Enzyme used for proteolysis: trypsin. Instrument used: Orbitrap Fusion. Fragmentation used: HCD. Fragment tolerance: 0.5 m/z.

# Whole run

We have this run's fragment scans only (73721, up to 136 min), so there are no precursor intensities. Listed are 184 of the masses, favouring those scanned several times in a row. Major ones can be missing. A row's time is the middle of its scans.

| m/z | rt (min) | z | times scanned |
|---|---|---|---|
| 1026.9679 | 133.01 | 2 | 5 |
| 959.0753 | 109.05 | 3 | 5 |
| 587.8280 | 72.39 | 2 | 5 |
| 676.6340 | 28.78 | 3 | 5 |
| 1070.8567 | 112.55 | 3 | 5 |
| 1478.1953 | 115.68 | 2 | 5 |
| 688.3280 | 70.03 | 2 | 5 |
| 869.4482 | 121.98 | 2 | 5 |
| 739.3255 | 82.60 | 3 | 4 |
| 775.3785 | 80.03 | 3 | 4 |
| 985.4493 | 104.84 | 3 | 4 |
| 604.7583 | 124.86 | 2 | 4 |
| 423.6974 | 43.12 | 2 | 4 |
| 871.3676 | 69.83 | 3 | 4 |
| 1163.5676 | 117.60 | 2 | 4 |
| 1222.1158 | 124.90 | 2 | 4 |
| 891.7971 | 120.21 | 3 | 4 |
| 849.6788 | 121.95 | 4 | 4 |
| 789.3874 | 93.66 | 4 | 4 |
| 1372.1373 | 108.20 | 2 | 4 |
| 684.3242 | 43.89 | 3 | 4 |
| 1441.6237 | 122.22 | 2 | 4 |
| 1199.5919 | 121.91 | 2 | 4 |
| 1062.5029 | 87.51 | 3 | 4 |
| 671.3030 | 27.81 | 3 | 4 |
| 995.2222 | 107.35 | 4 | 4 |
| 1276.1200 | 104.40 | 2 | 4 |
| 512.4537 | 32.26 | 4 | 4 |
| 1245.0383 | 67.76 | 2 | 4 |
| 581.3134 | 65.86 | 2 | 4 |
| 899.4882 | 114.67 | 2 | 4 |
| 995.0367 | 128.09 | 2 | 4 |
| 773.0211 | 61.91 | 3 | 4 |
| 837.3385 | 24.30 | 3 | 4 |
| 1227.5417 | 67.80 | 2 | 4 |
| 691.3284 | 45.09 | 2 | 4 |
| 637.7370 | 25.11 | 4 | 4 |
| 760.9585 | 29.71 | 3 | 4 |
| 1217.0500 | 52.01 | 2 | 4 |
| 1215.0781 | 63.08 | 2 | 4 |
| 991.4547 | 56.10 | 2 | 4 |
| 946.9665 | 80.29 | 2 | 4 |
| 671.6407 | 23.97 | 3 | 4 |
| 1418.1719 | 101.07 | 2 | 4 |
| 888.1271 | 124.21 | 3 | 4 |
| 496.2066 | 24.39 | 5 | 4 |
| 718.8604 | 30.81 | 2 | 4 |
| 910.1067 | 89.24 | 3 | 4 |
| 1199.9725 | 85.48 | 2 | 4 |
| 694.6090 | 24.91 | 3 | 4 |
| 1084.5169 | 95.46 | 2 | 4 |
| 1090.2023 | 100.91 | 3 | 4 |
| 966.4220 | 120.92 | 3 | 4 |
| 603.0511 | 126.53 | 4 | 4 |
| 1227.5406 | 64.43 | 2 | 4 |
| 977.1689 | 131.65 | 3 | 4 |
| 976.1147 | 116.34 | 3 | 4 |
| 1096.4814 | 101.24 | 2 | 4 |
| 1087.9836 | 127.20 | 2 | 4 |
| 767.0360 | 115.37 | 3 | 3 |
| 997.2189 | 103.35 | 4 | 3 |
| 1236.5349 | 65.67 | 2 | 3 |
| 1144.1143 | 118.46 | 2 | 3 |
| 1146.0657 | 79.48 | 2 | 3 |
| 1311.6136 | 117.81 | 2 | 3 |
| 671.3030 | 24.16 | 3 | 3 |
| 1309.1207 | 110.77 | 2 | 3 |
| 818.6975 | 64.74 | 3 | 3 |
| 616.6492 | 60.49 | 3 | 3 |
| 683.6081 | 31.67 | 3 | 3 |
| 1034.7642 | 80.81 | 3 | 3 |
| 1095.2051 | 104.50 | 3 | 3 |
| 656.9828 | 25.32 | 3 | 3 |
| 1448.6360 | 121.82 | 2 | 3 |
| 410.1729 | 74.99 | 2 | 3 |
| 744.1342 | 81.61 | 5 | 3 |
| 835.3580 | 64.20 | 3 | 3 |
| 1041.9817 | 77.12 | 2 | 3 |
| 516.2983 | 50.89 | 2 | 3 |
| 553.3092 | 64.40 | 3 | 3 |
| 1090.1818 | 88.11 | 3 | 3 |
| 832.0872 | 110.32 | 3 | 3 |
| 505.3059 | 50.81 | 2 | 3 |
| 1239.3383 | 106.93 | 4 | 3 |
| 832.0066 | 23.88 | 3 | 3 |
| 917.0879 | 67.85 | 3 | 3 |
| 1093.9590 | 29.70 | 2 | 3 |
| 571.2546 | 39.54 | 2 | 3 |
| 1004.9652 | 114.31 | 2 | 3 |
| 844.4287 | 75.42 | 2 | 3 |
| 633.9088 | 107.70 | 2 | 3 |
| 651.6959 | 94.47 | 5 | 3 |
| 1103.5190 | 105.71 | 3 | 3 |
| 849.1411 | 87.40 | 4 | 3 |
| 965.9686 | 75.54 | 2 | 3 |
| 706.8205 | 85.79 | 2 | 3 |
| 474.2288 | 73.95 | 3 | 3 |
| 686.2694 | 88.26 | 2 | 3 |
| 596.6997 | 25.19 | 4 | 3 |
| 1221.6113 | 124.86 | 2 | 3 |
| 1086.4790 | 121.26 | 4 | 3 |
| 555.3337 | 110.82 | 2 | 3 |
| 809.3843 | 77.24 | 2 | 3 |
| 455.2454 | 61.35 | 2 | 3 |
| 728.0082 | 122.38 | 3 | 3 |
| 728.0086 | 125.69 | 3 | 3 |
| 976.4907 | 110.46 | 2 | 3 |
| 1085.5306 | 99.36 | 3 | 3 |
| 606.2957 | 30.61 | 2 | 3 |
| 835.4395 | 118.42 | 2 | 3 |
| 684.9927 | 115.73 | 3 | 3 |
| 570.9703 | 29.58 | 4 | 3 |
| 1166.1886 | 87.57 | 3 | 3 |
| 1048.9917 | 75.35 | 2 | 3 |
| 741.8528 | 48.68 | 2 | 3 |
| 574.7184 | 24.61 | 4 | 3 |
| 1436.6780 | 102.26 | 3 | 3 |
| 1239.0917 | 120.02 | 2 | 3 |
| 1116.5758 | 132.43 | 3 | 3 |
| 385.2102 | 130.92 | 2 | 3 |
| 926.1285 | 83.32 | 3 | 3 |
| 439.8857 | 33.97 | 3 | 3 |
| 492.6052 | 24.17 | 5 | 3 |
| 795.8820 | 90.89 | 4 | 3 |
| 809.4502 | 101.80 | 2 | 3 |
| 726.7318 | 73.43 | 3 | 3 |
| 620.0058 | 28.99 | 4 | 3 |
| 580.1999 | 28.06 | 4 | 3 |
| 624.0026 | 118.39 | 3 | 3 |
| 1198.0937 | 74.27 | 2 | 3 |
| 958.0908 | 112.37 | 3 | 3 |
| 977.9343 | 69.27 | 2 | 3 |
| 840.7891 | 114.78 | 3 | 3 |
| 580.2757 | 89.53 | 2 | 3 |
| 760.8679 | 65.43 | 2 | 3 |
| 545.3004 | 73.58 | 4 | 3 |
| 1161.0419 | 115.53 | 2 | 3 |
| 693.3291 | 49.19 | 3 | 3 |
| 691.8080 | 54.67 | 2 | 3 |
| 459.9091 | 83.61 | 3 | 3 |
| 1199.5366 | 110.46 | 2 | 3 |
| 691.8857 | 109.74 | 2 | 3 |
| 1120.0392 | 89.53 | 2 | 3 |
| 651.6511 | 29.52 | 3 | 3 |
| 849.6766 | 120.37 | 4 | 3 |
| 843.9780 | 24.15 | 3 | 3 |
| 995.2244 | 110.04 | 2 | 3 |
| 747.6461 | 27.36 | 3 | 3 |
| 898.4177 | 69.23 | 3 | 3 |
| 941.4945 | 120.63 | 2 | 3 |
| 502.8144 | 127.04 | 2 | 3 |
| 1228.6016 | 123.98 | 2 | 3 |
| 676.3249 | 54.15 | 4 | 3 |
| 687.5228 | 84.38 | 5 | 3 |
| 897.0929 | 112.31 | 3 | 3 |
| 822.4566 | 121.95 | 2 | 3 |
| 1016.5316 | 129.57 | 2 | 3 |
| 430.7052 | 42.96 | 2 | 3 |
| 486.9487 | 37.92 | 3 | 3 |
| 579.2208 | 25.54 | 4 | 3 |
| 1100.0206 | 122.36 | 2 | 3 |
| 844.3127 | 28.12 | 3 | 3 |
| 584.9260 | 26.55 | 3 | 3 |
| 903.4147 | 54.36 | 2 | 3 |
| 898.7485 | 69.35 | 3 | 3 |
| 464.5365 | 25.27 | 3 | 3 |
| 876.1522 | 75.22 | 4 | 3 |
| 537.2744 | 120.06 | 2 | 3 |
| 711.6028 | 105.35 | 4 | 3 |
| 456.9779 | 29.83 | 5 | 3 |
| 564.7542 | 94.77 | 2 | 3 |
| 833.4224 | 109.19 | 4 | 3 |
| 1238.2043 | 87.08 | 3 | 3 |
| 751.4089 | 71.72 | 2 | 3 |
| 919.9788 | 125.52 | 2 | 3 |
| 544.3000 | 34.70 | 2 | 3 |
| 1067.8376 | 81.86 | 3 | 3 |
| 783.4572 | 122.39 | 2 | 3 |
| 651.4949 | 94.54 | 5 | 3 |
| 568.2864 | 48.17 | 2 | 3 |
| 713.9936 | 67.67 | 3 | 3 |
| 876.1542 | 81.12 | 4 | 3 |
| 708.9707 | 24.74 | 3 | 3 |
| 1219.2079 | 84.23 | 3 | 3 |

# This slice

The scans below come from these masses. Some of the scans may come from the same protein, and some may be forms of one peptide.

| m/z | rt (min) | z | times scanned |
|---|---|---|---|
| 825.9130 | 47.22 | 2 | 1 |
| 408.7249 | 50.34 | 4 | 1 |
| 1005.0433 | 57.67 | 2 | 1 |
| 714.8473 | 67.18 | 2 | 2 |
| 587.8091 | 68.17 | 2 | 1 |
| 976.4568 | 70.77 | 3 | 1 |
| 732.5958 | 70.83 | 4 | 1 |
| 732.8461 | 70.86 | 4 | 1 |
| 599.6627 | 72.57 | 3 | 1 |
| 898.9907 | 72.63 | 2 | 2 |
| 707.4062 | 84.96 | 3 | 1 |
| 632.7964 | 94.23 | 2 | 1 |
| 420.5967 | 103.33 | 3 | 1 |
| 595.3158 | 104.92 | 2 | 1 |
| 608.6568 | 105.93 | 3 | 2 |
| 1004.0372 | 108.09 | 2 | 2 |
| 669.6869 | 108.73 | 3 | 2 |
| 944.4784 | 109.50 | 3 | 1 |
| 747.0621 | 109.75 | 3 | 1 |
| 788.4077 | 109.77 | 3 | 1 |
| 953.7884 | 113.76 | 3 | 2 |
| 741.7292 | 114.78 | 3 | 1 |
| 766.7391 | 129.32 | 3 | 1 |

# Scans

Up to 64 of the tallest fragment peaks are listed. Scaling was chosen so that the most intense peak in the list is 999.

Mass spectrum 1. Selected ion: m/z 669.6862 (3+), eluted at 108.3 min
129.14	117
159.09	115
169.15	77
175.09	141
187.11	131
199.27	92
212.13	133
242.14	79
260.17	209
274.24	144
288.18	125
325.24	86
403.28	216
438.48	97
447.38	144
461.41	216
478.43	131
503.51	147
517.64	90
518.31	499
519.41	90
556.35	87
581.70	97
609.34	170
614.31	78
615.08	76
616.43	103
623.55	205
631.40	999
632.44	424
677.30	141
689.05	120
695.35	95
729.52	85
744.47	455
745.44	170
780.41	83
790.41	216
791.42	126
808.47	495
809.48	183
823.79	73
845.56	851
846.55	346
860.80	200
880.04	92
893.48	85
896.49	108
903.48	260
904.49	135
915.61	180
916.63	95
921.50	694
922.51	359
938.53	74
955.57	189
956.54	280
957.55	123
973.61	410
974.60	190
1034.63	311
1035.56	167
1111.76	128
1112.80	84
Fragment assignments: 175.09 -> y1, 274.24 -> y2, 403.28 -> y3, 461.41 -> b8 2+, 478.43 -> y8-H2O 2+, 518.31 -> y4, 519.41 -> y4 isotope, 614.31 -> y5-NH3, 623.55 -> b11-H2O 2+, 631.40 -> y5, 677.30 -> b6-H2O, 689.05 -> b12 2+, 695.35 -> b6, 744.47 -> y6, 780.41 -> a7, 790.41 -> b7-H2O, 808.47 -> b7, 809.48 -> b7 isotope, 845.56 -> y7, 846.55 -> y7 isotope, 903.48 -> b8-H2O, 904.49 -> b8-H2O isotope, 921.50 -> b8, 922.51 -> b8 isotope, 955.57 -> y8-H2O, 956.54 -> y8-NH3, 957.55 -> y8-NH3 isotope, 973.61 -> y8, 974.60 -> y8 isotope, 1034.63 -> b9, 1035.56 -> b9 isotope
Interpretation: EQQHDGLLLQTILDEVR, 0.99

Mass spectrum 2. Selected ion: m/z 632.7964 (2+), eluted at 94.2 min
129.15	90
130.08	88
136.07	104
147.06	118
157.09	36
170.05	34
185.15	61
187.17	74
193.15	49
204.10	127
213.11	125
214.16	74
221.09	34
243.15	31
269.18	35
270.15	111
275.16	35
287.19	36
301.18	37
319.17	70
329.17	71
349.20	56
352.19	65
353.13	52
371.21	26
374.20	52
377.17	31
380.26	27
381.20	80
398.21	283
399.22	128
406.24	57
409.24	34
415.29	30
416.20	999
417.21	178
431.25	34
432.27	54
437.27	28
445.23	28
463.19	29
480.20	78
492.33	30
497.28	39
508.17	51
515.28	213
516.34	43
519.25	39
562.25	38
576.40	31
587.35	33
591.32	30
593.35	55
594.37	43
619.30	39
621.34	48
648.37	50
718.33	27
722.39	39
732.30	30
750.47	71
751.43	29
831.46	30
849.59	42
Fragment assignments: 129.15 -> a2, 136.07 -> immonium Y, 147.06 -> y1, 157.09 -> b2, 204.10 -> y2, 214.16 -> b3, 301.18 -> y3-H2O, 319.17 -> y3, 349.20 -> a4, 377.17 -> b4, 398.21 -> y4-H2O, 416.20 -> y4, 417.21 -> y4 isotope, 480.20 -> a5, 497.28 -> y5-H2O, 508.17 -> b5, 515.28 -> y5, 516.34 -> y5 isotope, 593.35 -> a6, 621.34 -> b6, 722.39 -> a7, 732.30 -> b7-H2O, 750.47 -> b7, 751.43 -> b7 isotope, 831.46 -> b8-H2O, 849.59 -> b8
Interpretation: GVGYMLEVPDGQ, 0.99

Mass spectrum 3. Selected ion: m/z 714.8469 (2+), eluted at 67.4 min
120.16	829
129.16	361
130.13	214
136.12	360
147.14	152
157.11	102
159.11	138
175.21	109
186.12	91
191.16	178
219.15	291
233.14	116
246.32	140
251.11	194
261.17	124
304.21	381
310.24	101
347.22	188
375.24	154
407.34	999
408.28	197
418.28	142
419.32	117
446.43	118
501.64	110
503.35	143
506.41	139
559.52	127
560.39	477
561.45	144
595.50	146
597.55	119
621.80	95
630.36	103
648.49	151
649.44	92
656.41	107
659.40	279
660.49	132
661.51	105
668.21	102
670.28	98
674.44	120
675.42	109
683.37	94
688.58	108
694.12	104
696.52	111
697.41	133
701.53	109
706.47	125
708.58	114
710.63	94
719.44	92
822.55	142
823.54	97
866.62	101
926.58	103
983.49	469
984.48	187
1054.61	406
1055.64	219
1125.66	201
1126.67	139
Fragment assignments: 120.16 -> immonium F, 129.16 -> a2, 136.12 -> immonium Y, 147.14 -> y1, 157.11 -> b2, 304.21 -> b3, 310.24 -> y2, 347.22 -> a4, 375.24 -> b4, 407.34 -> y3, 408.28 -> y3 isotope, 418.28 -> a5, 446.43 -> b5, 503.35 -> b6, 506.41 -> y4, 708.58 -> y6, 822.55 -> b9, 823.54 -> b9 isotope, 926.58 -> y8, 983.49 -> y9, 984.48 -> y9 isotope, 1054.61 -> y10, 1055.64 -> y10 isotope, 1125.66 -> y11, 1126.67 -> y11 isotope
Interpretation: GVFAAGDCTTVPYK, 0.90

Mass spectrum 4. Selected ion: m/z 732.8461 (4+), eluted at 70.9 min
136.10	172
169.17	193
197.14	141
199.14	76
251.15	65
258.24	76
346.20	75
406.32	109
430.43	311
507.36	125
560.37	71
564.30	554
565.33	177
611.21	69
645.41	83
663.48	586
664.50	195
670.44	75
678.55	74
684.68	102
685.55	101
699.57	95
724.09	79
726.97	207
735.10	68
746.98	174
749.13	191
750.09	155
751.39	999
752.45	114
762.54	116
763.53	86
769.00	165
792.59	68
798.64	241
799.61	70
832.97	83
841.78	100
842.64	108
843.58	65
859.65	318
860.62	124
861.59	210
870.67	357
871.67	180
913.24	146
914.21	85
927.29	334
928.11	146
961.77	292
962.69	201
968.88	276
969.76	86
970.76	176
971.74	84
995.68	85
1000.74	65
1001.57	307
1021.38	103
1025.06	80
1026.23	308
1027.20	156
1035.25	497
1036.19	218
Fragment assignments: 169.17 -> b2-H2O, 258.24 -> b3, 406.32 -> y4, 430.43 -> y9 2+, 507.36 -> y5, 564.30 -> y6, 565.33 -> y6 isotope, 645.41 -> y7-H2O, 663.48 -> y7, 664.50 -> y7 isotope, 749.13 -> b13 2+, 762.54 -> y8, 798.64 -> b14 2+, 832.97 -> b15-H2O 2+, 859.65 -> y9, 860.62 -> y9 isotope, 861.59 -> b16-H2O 2+, 870.67 -> b16 2+, 927.29 -> b17 2+, 961.77 -> b18-H2O 2+, 970.76 -> b18 2+, 1026.23 -> b19-H2O 2+, 1035.25 -> b19 2+
Interpretation: GEAHDQEFTIHCQVSGLSEPVVGTGSSR isolated at M+1, 0.85

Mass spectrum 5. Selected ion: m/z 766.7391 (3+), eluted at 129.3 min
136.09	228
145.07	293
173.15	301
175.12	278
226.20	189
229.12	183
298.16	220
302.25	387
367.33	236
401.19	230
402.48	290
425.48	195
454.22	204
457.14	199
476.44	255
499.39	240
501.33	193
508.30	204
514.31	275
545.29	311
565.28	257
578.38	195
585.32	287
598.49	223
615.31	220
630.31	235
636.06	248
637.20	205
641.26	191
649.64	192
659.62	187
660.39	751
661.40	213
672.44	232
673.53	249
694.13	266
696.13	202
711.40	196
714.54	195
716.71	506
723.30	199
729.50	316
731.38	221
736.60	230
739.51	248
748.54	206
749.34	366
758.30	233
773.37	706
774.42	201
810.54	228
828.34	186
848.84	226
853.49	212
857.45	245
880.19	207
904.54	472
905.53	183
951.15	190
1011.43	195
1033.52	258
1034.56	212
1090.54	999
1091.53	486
Fragment assignments: 145.07 -> a2 or y2 2+, 173.15 -> b2, 175.12 -> y1, 302.25 -> b3, 401.19 -> b4, 514.31 -> b5, 545.29 -> y4, 585.32 -> b6, 660.39 -> y5, 661.40 -> y5 isotope, 711.40 -> a8, 739.51 -> b8, 773.37 -> y6, 774.42 -> y6 isotope, 857.45 -> y16 2+, 904.54 -> y7, 905.53 -> y7 isotope, 1033.52 -> y8, 1034.56 -> y8 isotope, 1090.54 -> y9, 1091.53 -> y9 isotope
Interpretation: TAEVIAPGLVSGIGEMIDEQLR, 0.99

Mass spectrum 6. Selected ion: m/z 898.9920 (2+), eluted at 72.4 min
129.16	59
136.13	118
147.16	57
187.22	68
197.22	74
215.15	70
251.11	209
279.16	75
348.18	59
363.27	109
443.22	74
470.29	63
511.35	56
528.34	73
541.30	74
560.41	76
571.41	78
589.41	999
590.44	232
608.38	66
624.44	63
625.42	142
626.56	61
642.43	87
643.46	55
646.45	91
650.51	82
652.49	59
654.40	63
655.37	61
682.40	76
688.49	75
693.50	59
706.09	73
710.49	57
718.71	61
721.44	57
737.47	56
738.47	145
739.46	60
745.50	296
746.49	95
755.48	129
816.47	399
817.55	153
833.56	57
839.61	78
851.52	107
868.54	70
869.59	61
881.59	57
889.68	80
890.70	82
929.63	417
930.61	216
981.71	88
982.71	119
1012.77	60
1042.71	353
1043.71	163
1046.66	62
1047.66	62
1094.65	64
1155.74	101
Fragment assignments: 129.16 -> y1-H2O, 147.16 -> y1, 187.22 -> a2, 197.22 -> b2-H2O, 215.15 -> b2, 363.27 -> y3, 511.35 -> b5-NH3, 528.34 -> b5, 571.41 -> y5-H2O, 589.41 -> y5, 590.44 -> y5 isotope, 624.44 -> b6-H2O, 625.42 -> b6-NH3, 626.56 -> b6-NH3 isotope, 642.43 -> b6, 688.49 -> y6, 737.47 -> b7-H2O, 738.47 -> b7-NH3, 739.46 -> b7-NH3 isotope, 745.50 -> y7, 746.49 -> y7 isotope, 755.48 -> b7, 816.47 -> y8, 817.55 -> y8 isotope, 851.52 -> b8-NH3, 868.54 -> b8, 929.63 -> y9, 930.61 -> y9 isotope, 981.71 -> b9, 1042.71 -> y10, 1043.71 -> y10 isotope, 1155.74 -> y11
Interpretation: ITANQNLIIAGVPESEK, 0.99

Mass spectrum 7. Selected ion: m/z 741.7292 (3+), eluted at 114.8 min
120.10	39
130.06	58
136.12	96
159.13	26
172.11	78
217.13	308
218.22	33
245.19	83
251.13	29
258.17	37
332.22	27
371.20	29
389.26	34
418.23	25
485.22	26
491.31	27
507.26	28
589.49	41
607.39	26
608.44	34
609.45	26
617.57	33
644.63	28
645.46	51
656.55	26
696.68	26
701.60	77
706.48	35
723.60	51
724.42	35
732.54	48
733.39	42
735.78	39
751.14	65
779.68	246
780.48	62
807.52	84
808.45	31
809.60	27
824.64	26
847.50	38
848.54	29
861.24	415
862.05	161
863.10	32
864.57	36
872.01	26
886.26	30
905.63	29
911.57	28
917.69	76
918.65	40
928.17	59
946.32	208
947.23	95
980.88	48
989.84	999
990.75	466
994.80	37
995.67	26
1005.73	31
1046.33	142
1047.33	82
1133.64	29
Fragment assignments: 136.12 -> immonium Y, 217.13 -> a2, 245.19 -> b2, 332.22 -> b3, 371.20 -> b4-H2O, 389.26 -> b4, 418.23 -> y3-NH3, 645.46 -> y10 2+, 779.68 -> y13 2+, 861.24 -> y14 2+, 946.32 -> y16 2+, 989.84 -> y17 2+, 1046.33 -> y18 2+, 1133.64 -> y9
Interpretation: MLSGLYGVLRPLDLMQ(deam)PYR, 0.60; or MLSGLYGVLRPLDLMQPYR isolated at M+1, 0.25
The extra dalton could be deamidation or an isotope peak.

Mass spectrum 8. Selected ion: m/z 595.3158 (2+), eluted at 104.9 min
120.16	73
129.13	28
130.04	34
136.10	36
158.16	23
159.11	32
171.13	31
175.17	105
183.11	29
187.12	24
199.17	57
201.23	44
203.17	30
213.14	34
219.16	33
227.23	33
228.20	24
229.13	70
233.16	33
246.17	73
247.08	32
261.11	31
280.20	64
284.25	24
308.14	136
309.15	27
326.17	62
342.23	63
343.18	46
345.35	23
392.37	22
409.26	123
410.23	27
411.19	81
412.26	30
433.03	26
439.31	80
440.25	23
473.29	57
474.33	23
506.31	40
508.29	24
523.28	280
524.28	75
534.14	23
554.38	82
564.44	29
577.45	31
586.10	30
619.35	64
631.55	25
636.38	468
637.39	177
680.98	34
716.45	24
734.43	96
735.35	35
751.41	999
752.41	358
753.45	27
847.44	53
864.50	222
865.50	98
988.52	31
Fragment assignments: 136.10 -> immonium Y, 158.16 -> y1-NH3, 175.17 -> y1, 213.14 -> b2, 229.13 -> y2-NH3, 246.17 -> y2, 308.14 -> b3-H2O, 326.17 -> b3, 409.26 -> y3, 410.23 -> y3 isotope, 411.19 -> a4, 439.31 -> b4, 440.25 -> b4 isotope, 506.31 -> y4-NH3, 523.28 -> y4, 524.28 -> y4 isotope, 554.38 -> b5, 619.35 -> y5-NH3, 636.38 -> y5, 637.39 -> y5 isotope, 734.43 -> y6-NH3, 735.35 -> y6-NH3 isotope, 751.41 -> y6, 752.41 -> y6 isotope, 847.44 -> y7-NH3, 864.50 -> y7, 865.50 -> y7 isotope
Interpretation: (pyro)-QTLLDLNYAR, 0.99

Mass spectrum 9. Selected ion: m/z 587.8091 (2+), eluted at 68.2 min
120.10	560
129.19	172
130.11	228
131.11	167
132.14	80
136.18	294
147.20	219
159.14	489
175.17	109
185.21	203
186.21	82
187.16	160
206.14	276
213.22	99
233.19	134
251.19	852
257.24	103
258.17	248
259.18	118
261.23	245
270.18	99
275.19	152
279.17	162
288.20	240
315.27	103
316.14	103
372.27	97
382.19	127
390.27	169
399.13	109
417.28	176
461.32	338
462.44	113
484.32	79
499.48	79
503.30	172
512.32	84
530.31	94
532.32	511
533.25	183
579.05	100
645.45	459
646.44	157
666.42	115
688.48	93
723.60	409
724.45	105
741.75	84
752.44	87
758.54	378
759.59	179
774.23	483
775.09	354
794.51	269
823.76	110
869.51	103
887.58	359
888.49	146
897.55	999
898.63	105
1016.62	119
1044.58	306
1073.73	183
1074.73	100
Fragment assignments: 129.19 -> y1-H2O, 130.11 -> y1-NH3, 147.20 -> y1, 257.24 -> y2-H2O, 258.17 -> y2-NH3, 270.18 -> b3-H2O, 275.19 -> y2, 288.20 -> b3, 399.13 -> b4-H2O, 417.28 -> b4, 461.32 -> y3, 462.44 -> y3 isotope, 512.32 -> b5-H2O, 530.31 -> b5, 532.32 -> y4, 533.25 -> y4 isotope, 579.05 -> prec-H2O 2+, 645.45 -> y5, 646.44 -> y5 isotope, 758.54 -> y6, 759.59 -> y6 isotope, 887.58 -> y7, 888.49 -> y7 isotope, 1016.62 -> y8, 1073.73 -> y9, 1074.73 -> y9 isotope
Interpretation: TGEELLAWQK, 0.99

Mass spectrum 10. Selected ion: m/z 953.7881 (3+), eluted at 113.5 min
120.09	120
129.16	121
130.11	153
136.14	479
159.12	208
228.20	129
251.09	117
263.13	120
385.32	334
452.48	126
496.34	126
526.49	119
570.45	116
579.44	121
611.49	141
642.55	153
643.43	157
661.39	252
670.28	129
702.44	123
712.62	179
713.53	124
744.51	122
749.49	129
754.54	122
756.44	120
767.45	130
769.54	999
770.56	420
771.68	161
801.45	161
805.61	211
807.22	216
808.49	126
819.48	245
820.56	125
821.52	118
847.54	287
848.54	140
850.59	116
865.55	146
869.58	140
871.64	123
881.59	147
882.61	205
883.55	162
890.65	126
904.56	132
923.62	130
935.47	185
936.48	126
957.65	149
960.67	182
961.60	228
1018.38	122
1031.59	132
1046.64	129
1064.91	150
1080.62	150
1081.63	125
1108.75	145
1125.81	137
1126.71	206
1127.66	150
Fragment assignments: 129.16 -> a2 or y1-H2O, 130.11 -> y1-NH3, 136.14 -> immonium Y, 228.20 -> b3, 385.32 -> y7 2+, 642.55 -> b7, 769.54 -> y7, 770.56 -> y7 isotope, 882.61 -> y8, 961.60 -> b10
Interpretation: VGADISVVGYDDTEDSSCYIPPLTTIK isolated at M+1, 0.30

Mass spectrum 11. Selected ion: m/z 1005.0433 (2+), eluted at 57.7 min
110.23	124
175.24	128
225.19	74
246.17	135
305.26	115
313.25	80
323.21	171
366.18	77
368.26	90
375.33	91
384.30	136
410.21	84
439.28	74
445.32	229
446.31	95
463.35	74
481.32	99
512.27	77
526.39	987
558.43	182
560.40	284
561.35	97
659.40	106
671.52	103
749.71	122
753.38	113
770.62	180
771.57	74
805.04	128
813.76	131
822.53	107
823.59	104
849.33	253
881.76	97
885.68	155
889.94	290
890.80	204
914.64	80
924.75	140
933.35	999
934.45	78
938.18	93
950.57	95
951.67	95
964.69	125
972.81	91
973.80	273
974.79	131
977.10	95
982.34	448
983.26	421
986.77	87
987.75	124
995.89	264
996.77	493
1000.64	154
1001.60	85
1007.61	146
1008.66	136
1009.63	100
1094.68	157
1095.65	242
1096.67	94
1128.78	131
Fragment assignments: 175.24 -> y1, 225.19 -> b3-NH3, 313.25 -> b4, 366.18 -> b5-H2O, 384.30 -> b5, 445.32 -> y4, 446.31 -> y4 isotope, 512.27 -> b6, 558.43 -> y5, 671.52 -> y6, 749.71 -> y14 2+, 753.38 -> b9, 770.62 -> y7, 771.57 -> y7 isotope, 813.76 -> y15 2+, 849.33 -> y16 2+, 885.68 -> y8, 933.35 -> y18 2+, 1000.64 -> y9, 1001.60 -> y9 isotope, 1128.78 -> y10
Interpretation: GSPAAQAGLQKDDVIIGVNR, 0.99

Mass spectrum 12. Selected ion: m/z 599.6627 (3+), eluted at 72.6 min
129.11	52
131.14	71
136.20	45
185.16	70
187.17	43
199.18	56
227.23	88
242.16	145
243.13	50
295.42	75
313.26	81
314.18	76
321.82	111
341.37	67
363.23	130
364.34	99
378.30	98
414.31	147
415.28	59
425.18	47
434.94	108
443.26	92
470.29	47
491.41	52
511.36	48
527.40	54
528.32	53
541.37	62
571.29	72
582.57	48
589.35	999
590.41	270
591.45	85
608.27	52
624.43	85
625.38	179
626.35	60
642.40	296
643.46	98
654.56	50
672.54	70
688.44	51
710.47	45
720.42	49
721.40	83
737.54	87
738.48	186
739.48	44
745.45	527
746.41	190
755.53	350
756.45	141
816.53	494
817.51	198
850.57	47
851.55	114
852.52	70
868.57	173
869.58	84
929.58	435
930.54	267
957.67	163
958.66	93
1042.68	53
The same neutral mass as scan 6, in a different charge state and at about the same time. The peaks in common include that scan's b8, y3, y5, y6, y7, y8, y9 and y10.
Fragment assignments: 187.17 -> a2, 321.82 -> b6 2+, 363.23 -> y3, 378.30 -> b7 2+, 434.94 -> b8 2+, 491.41 -> b9 2+, 511.36 -> b5-NH3, 571.29 -> y5-H2O, 589.35 -> y5, 590.41 -> y5 isotope, 624.43 -> b6-H2O, 625.38 -> b6-NH3, 626.35 -> b6-NH3 isotope, 642.40 -> b6, 643.46 -> b6 isotope, 688.44 -> y6, 737.54 -> b7-H2O, 738.48 -> b7-NH3, 739.48 -> b7-NH3 isotope, 745.45 -> y7, 746.41 -> y7 isotope, 755.53 -> b7, 816.53 -> y8, 817.51 -> y8 isotope, 850.57 -> b8-H2O, 851.55 -> b8-NH3, 852.52 -> b8-NH3 isotope, 868.57 -> b8, 869.58 -> b8 isotope, 929.58 -> y9, 930.54 -> y9 isotope, 1042.68 -> y10
Interpretation: ITANQNLIIAGVPESEK, 0.99

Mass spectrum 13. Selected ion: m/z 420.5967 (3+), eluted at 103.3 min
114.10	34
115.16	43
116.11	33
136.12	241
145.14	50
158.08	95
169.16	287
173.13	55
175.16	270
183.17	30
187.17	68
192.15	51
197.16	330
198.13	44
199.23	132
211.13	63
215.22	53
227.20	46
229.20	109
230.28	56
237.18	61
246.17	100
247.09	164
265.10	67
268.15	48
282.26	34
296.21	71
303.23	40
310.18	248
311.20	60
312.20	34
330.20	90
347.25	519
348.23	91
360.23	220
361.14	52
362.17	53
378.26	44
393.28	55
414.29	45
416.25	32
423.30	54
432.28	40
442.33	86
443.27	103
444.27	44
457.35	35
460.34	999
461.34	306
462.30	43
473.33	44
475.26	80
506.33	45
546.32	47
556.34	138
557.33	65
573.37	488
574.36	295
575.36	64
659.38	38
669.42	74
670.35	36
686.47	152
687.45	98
Fragment assignments: 136.12 -> immonium Y, 158.08 -> y1-NH3, 175.16 -> y1, 229.20 -> y2-NH3, 237.18 -> a2, 246.17 -> y2, 247.09 -> b2-H2O, 265.10 -> b2, 330.20 -> y3-NH3, 347.25 -> y3, 360.23 -> b3-H2O, 361.14 -> b3-H2O isotope, 378.26 -> b3, 393.28 -> y7 2+, 443.27 -> y4-NH3, 460.34 -> y4, 461.34 -> y4 isotope, 475.26 -> b4, 556.34 -> b5-H2O or y5-NH3, 573.37 -> y5, 686.47 -> y6
Interpretation: YTLPVLILTAR, 0.99

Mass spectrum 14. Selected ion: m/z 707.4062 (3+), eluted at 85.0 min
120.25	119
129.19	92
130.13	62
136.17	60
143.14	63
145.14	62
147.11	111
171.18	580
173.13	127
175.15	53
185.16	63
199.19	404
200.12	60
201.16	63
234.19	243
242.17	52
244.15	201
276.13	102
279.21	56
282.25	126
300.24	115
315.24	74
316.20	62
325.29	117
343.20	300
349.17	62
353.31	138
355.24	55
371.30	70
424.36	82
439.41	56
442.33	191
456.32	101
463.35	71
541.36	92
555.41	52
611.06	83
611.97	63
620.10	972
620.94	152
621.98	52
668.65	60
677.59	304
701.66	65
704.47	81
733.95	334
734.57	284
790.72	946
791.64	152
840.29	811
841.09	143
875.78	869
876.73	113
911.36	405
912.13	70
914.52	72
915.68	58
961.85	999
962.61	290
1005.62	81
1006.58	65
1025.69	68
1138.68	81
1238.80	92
Fragment assignments: 129.19 -> y1-H2O, 147.11 -> y1, 171.18 -> a2, 175.15 -> y3 2+, 199.19 -> b2, 234.19 -> y2, 282.25 -> b3-H2O, 300.24 -> b3, 349.17 -> y3, 371.30 -> b4, 424.36 -> b5-H2O, 442.33 -> b5, 463.35 -> y4, 541.36 -> b6, 611.06 -> y12-H2O 2+, 620.10 -> y12 2+, 677.59 -> y13 2+, 701.66 -> prec-H2O 3+, 704.47 -> y7, 733.95 -> y14 2+, 790.72 -> y15 2+, 840.29 -> y16 2+, 875.78 -> y17 2+, 911.36 -> y18 2+, 914.52 -> y9, 961.85 -> y19 2+, 1238.80 -> y12
Interpretation: VVTAAVILDPARPIAGLNDSK, 0.99

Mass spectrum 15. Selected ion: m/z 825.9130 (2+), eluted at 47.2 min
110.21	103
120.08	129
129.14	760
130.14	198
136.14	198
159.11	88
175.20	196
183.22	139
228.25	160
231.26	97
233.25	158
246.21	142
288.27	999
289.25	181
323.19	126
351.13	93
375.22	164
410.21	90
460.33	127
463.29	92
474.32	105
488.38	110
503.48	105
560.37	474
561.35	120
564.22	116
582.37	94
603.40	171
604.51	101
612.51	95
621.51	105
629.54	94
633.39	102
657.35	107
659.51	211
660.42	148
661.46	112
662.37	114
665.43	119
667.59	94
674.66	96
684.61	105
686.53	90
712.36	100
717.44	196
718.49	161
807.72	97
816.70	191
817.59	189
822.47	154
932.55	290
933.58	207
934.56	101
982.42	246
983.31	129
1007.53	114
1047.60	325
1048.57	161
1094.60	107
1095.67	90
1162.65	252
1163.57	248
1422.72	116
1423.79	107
Fragment assignments: 120.08 -> immonium F, 175.20 -> y1, 228.25 -> b2, 288.27 -> y2, 375.22 -> b3, 460.33 -> a4, 474.32 -> y4, 488.38 -> b4, 603.40 -> y5 or b5, 717.44 -> y6, 718.49 -> b6, 816.70 -> prec-H2O 2+, 932.55 -> y8, 1047.60 -> y9, 1048.57 -> y9 isotope, 1162.65 -> y10, 1422.72 -> y12, 1423.79 -> y12 isotope
Interpretation: KVFLDDSQNEADIR isolated at M+1, 0.98

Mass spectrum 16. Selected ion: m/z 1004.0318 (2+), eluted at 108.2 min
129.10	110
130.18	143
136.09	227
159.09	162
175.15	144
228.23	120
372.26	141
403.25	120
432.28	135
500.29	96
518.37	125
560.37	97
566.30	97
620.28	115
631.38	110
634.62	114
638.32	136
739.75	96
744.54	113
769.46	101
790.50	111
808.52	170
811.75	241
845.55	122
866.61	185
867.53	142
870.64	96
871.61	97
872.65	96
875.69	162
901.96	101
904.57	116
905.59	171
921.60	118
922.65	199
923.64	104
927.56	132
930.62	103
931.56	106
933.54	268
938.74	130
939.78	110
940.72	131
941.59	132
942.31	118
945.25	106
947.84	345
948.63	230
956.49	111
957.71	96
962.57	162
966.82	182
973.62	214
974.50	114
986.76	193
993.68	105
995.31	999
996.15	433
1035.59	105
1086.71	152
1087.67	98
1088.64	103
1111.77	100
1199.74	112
The same neutral mass as scan 1, in a different charge state and at about the same time. The peaks in common include that scan's b8, y1, y3, y4, y5, y6, y7 and y8.
Fragment assignments: 175.15 -> y1, 403.25 -> y3, 500.29 -> y4-H2O, 518.37 -> y4, 620.28 -> b5-H2O, 631.38 -> y5, 638.32 -> b5, 744.54 -> y6, 790.50 -> b7-H2O, 808.52 -> b7, 811.75 -> y14 2+, 845.55 -> y7, 875.69 -> y15 2+, 904.57 -> b8-NH3, 921.60 -> b8, 973.62 -> y8, 974.50 -> y8 isotope, 995.31 -> prec-H2O 2+, 1086.71 -> y9, 1087.67 -> y9 isotope, 1199.74 -> y10
Interpretation: EQQHDGLLLQTILDEVR, 0.99

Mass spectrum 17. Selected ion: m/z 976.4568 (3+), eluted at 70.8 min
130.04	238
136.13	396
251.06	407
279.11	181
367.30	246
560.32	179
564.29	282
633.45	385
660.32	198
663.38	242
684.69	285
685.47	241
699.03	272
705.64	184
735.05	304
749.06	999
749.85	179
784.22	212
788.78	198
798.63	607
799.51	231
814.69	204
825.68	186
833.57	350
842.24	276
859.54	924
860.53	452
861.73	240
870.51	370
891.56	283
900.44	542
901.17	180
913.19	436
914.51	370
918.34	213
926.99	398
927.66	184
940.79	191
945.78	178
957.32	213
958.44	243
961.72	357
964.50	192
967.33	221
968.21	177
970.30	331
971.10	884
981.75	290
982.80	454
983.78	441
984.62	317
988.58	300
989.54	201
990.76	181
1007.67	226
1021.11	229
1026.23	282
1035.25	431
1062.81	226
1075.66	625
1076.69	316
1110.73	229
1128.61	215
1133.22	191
Fragment assignments: 367.30 -> a4, 564.29 -> y6, 633.45 -> b11 2+, 663.38 -> y7, 749.06 -> b13 2+, 798.63 -> b14 2+, 842.24 -> b15 2+, 859.54 -> y9, 860.53 -> y9 isotope, 870.51 -> b16 2+, 900.44 -> y18 2+, 914.51 -> b8, 926.99 -> b17 2+, 957.32 -> y19 2+, 961.72 -> b18-H2O 2+, 988.58 -> y10, 989.54 -> y10 isotope, 1007.67 -> y20 2+, 1026.23 -> b19-H2O 2+, 1035.25 -> b19 2+, 1075.66 -> y11, 1076.69 -> y11 isotope, 1128.61 -> b10, 1133.22 -> b21 2+
Interpretation: GEAHDQEFTIHCQVSGLSEPVVGTGSSR, 0.90

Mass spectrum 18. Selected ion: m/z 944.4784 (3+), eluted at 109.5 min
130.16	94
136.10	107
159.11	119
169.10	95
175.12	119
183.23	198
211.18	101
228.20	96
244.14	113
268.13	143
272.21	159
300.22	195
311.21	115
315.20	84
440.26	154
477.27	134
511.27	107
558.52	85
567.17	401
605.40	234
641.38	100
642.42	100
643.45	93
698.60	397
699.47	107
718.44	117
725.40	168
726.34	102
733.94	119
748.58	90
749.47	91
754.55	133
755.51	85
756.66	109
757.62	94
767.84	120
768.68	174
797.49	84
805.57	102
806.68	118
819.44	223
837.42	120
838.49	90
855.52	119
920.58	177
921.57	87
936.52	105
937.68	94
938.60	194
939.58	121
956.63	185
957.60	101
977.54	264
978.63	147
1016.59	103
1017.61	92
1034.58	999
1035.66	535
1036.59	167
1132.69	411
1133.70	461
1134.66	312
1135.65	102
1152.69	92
Fragment assignments: 175.12 -> y1, 272.21 -> a2, 300.22 -> b2, 477.27 -> y4, 605.40 -> y5, 641.38 -> b7, 698.60 -> b14 2+, 718.44 -> y6, 733.94 -> b15 2+, 754.55 -> b8, 755.51 -> b8 isotope, 819.44 -> y7, 855.52 -> b9, 920.58 -> y8, 921.57 -> y8 isotope, 956.63 -> b10, 957.60 -> b10 isotope, 977.54 -> y9, 978.63 -> y9 isotope, 1016.59 -> y10-H2O, 1034.58 -> y10, 1035.66 -> y10 isotope, 1133.70 -> y11, 1134.66 -> y11 isotope, 1152.69 -> b12
Interpretation: WLVGGGALTTPVNEAMTVGGTTLQSQSR, 0.99

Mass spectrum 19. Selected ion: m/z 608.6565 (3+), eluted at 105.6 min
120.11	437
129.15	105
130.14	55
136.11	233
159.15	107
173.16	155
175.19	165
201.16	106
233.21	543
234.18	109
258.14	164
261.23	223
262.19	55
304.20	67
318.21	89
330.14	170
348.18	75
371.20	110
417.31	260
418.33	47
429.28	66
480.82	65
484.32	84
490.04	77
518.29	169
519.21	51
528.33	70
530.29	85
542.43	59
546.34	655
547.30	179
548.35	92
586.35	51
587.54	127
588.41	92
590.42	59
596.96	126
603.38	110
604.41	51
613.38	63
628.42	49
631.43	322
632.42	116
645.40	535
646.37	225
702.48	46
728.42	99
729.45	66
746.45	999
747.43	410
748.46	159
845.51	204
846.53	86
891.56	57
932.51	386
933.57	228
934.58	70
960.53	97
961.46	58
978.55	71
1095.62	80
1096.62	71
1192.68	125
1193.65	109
Fragment assignments: 120.11 -> immonium F, 136.11 -> immonium Y, 175.19 -> y1, 233.21 -> a2, 261.23 -> b2, 304.20 -> y2, 318.21 -> b3, 371.20 -> b4-H2O, 417.31 -> y3, 418.33 -> y3 isotope, 480.82 -> b9-H2O 2+, 490.04 -> b9 2+, 518.29 -> b5, 519.21 -> b5 isotope, 528.33 -> y4-H2O, 530.29 -> b10-H2O 2+, 546.34 -> y4, 547.30 -> y4 isotope, 596.96 -> y10 2+, 603.38 -> a6, 613.38 -> b6-H2O, 628.42 -> y5-NH3, 631.43 -> b6, 632.42 -> b6 isotope, 645.40 -> y5, 646.37 -> y5 isotope, 728.42 -> b7, 746.45 -> y6, 747.43 -> y6 isotope, 845.51 -> y7, 846.53 -> y7 isotope, 891.56 -> b8, 932.51 -> y8, 933.57 -> y8 isotope, 960.53 -> b9-H2O, 961.46 -> b9-H2O isotope, 978.55 -> b9, 1095.62 -> y9, 1192.68 -> y10, 1193.65 -> y10 isotope
Interpretation: FLGAELPYSVTVEIER isolated at M+1, 0.90; or EEAISSEVLHRPTLSR, 0.05
Different peptides fit this precursor.

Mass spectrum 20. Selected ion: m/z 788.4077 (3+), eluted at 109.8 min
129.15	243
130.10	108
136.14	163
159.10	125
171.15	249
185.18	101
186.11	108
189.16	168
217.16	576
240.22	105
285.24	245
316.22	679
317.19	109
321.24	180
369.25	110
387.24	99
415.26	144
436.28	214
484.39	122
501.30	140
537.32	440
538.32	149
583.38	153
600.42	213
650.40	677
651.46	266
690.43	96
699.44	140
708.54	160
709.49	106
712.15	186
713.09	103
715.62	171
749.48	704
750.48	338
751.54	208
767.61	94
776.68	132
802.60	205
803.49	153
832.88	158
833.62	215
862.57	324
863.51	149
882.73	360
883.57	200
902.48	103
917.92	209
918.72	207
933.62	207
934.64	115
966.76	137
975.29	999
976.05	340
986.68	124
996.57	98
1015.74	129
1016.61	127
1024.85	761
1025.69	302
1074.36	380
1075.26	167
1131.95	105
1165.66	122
Fragment assignments: 129.15 -> y1-H2O, 189.16 -> a2, 217.16 -> b2, 316.22 -> b3, 321.24 -> y3, 387.24 -> a4, 415.26 -> b4, 436.28 -> y4, 501.30 -> a5, 537.32 -> y5, 538.32 -> y5 isotope, 583.38 -> y11 2+ or b6-NH3, 650.40 -> y6, 699.44 -> b7, 712.15 -> y13 2+, 749.48 -> y7, 750.48 -> y7 isotope, 767.61 -> y14-H2O 2+, 776.68 -> y14 2+, 832.88 -> y15 2+, 862.57 -> y8, 863.51 -> y8 isotope, 882.73 -> y16 2+, 917.92 -> y17 2+, 933.62 -> y9, 934.64 -> y9 isotope, 975.29 -> y18 2+, 1015.74 -> y19-H2O 2+, 1024.85 -> y19 2+, 1074.36 -> y20 2+, 1131.95 -> y21 2+, 1165.66 -> y11
Interpretation: TDVVNAVLEKECEAIVLTDSSK, 0.90

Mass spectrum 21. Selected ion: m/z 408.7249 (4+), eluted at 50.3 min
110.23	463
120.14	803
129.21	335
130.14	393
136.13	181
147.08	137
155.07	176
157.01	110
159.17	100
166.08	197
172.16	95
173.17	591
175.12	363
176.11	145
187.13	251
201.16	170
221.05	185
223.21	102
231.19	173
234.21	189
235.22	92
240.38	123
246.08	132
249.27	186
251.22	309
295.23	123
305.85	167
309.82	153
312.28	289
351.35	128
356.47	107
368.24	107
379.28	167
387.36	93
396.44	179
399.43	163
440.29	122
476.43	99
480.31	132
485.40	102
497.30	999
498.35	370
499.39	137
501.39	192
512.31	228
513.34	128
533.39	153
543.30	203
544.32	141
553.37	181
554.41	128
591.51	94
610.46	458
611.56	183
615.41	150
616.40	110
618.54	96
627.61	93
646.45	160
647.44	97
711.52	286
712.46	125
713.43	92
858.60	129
Fragment assignments: 110.23 -> immonium H, 120.14 -> immonium F, 129.21 -> b2, 175.12 -> y1, 249.27 -> y4 2+, 295.23 -> y2-NH3, 312.28 -> y2, 351.35 -> a4, 356.47 -> y6 2+, 379.28 -> b4, 440.29 -> y3, 476.43 -> b5, 480.31 -> y4-NH3, 497.30 -> y4, 498.35 -> y4 isotope, 533.39 -> b6, 610.46 -> y5, 611.56 -> y5 isotope, 627.61 -> y11 2+, 646.45 -> b7, 711.52 -> y6, 712.46 -> y6 isotope, 858.60 -> y7
Interpretation: GALHPGLQFTLGQHR, 0.99

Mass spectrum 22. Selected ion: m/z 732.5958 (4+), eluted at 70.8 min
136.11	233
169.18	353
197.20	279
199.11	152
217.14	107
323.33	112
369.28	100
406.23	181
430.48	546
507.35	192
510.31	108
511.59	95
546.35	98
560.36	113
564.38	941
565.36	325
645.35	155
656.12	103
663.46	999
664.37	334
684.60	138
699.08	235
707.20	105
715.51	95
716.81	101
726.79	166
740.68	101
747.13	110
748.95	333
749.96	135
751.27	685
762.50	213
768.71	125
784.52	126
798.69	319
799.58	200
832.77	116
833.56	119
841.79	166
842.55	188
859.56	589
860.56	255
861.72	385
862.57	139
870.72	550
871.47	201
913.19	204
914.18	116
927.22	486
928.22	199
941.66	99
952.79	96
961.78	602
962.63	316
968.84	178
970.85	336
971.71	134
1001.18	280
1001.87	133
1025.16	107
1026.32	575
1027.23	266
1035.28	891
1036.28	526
The same neutral mass as scan 17, in a different charge state and at about the same time. Shared peaks include that scan's b13 2+, b14 2+, b16 2+, b17 2+, b19 2+, y6, y7 and y9.
Fragment assignments: 169.18 -> b2-H2O, 406.23 -> y4, 430.48 -> y9 2+, 507.35 -> y5, 510.31 -> b5, 546.35 -> y6-H2O, 564.38 -> y6, 565.36 -> y6 isotope, 645.35 -> y7-H2O, 663.46 -> y7, 664.37 -> y7 isotope, 748.95 -> b13 2+, 762.50 -> y8, 798.69 -> b14 2+, 841.79 -> b24 3+ or b15 2+, 859.56 -> y9, 860.56 -> y9 isotope, 870.72 -> b16 2+, 927.22 -> b17 2+, 970.85 -> b18 2+, 1035.28 -> b19 2+
Interpretation: GEAHDQEFTIHCQVSGLSEPVVGTGSSR, 0.90

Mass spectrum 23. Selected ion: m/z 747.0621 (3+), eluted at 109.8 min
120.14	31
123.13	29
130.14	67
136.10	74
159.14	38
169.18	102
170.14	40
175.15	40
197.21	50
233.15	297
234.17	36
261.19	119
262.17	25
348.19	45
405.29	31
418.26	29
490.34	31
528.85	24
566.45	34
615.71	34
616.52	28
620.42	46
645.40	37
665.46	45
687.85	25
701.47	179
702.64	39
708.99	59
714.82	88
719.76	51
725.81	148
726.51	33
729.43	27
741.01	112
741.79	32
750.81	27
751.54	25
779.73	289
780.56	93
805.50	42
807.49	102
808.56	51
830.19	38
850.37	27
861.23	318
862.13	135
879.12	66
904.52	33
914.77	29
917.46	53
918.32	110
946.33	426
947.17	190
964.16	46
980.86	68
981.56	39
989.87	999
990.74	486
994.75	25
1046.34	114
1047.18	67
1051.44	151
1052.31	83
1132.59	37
Fragment assignments: 120.14 -> a1, 136.10 -> immonium Y, 175.15 -> y1, 233.15 -> a2, 261.19 -> b2, 348.19 -> b3, 405.29 -> b4, 418.26 -> y3-NH3, 701.47 -> y11 2+, 741.01 -> prec-H2O 3+, 779.73 -> y13 2+, 807.49 -> y6, 808.56 -> y6 isotope, 861.23 -> y14 2+, 904.52 -> y7-H2O, 917.46 -> y15 2+, 946.33 -> y16 2+, 989.87 -> y17 2+, 1046.34 -> y18 2+, 1132.59 -> y9
Interpretation: M(ox)LSGLYGVLRPLDLMQPYR isolated at M+1, 0.90

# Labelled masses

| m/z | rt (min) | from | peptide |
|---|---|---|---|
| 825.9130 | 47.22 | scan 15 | KVFLDDSQNEADIR isolated at M+1 |
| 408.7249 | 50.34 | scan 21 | GALHPGLQFTLGQHR |
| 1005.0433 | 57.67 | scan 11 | GSPAAQAGLQKDDVIIGVNR |
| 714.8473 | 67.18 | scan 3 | GVFAAGDCTTVPYK |
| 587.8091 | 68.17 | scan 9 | TGEELLAWQK |
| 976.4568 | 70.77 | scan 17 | GEAHDQEFTIHCQVSGLSEPVVGTGSSR |
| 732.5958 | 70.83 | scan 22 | GEAHDQEFTIHCQVSGLSEPVVGTGSSR |
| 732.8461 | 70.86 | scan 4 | GEAHDQEFTIHCQVSGLSEPVVGTGSSR isolated at M+1 |
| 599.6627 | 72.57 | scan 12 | ITANQNLIIAGVPESEK |
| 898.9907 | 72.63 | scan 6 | ITANQNLIIAGVPESEK |
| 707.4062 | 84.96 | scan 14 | VVTAAVILDPARPIAGLNDSK |
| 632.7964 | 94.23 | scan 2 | GVGYMLEVPDGQ |
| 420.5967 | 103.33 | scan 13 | YTLPVLILTAR |
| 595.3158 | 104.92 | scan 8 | (pyro)-QTLLDLNYAR |
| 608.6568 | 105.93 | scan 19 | FLGAELPYSVTVEIER isolated at M+1 |
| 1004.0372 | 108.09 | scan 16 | EQQHDGLLLQTILDEVR |
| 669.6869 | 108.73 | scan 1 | EQQHDGLLLQTILDEVR |
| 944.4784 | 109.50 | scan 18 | WLVGGGALTTPVNEAMTVGGTTLQSQSR |
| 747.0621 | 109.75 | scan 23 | M(ox)LSGLYGVLRPLDLMQPYR isolated at M+1 |
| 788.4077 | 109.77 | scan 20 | TDVVNAVLEKECEAIVLTDSSK |
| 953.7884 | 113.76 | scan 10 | VGADISVVGYDDTEDSSCYIPPLTTIK isolated at M+1 (only a guess) |
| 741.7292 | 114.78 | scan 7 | MLSGLYGVLRPLDLMQ(deam)PYR (uncertain) |
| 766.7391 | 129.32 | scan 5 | TAEVIAPGLVSGIGEMIDEQLR |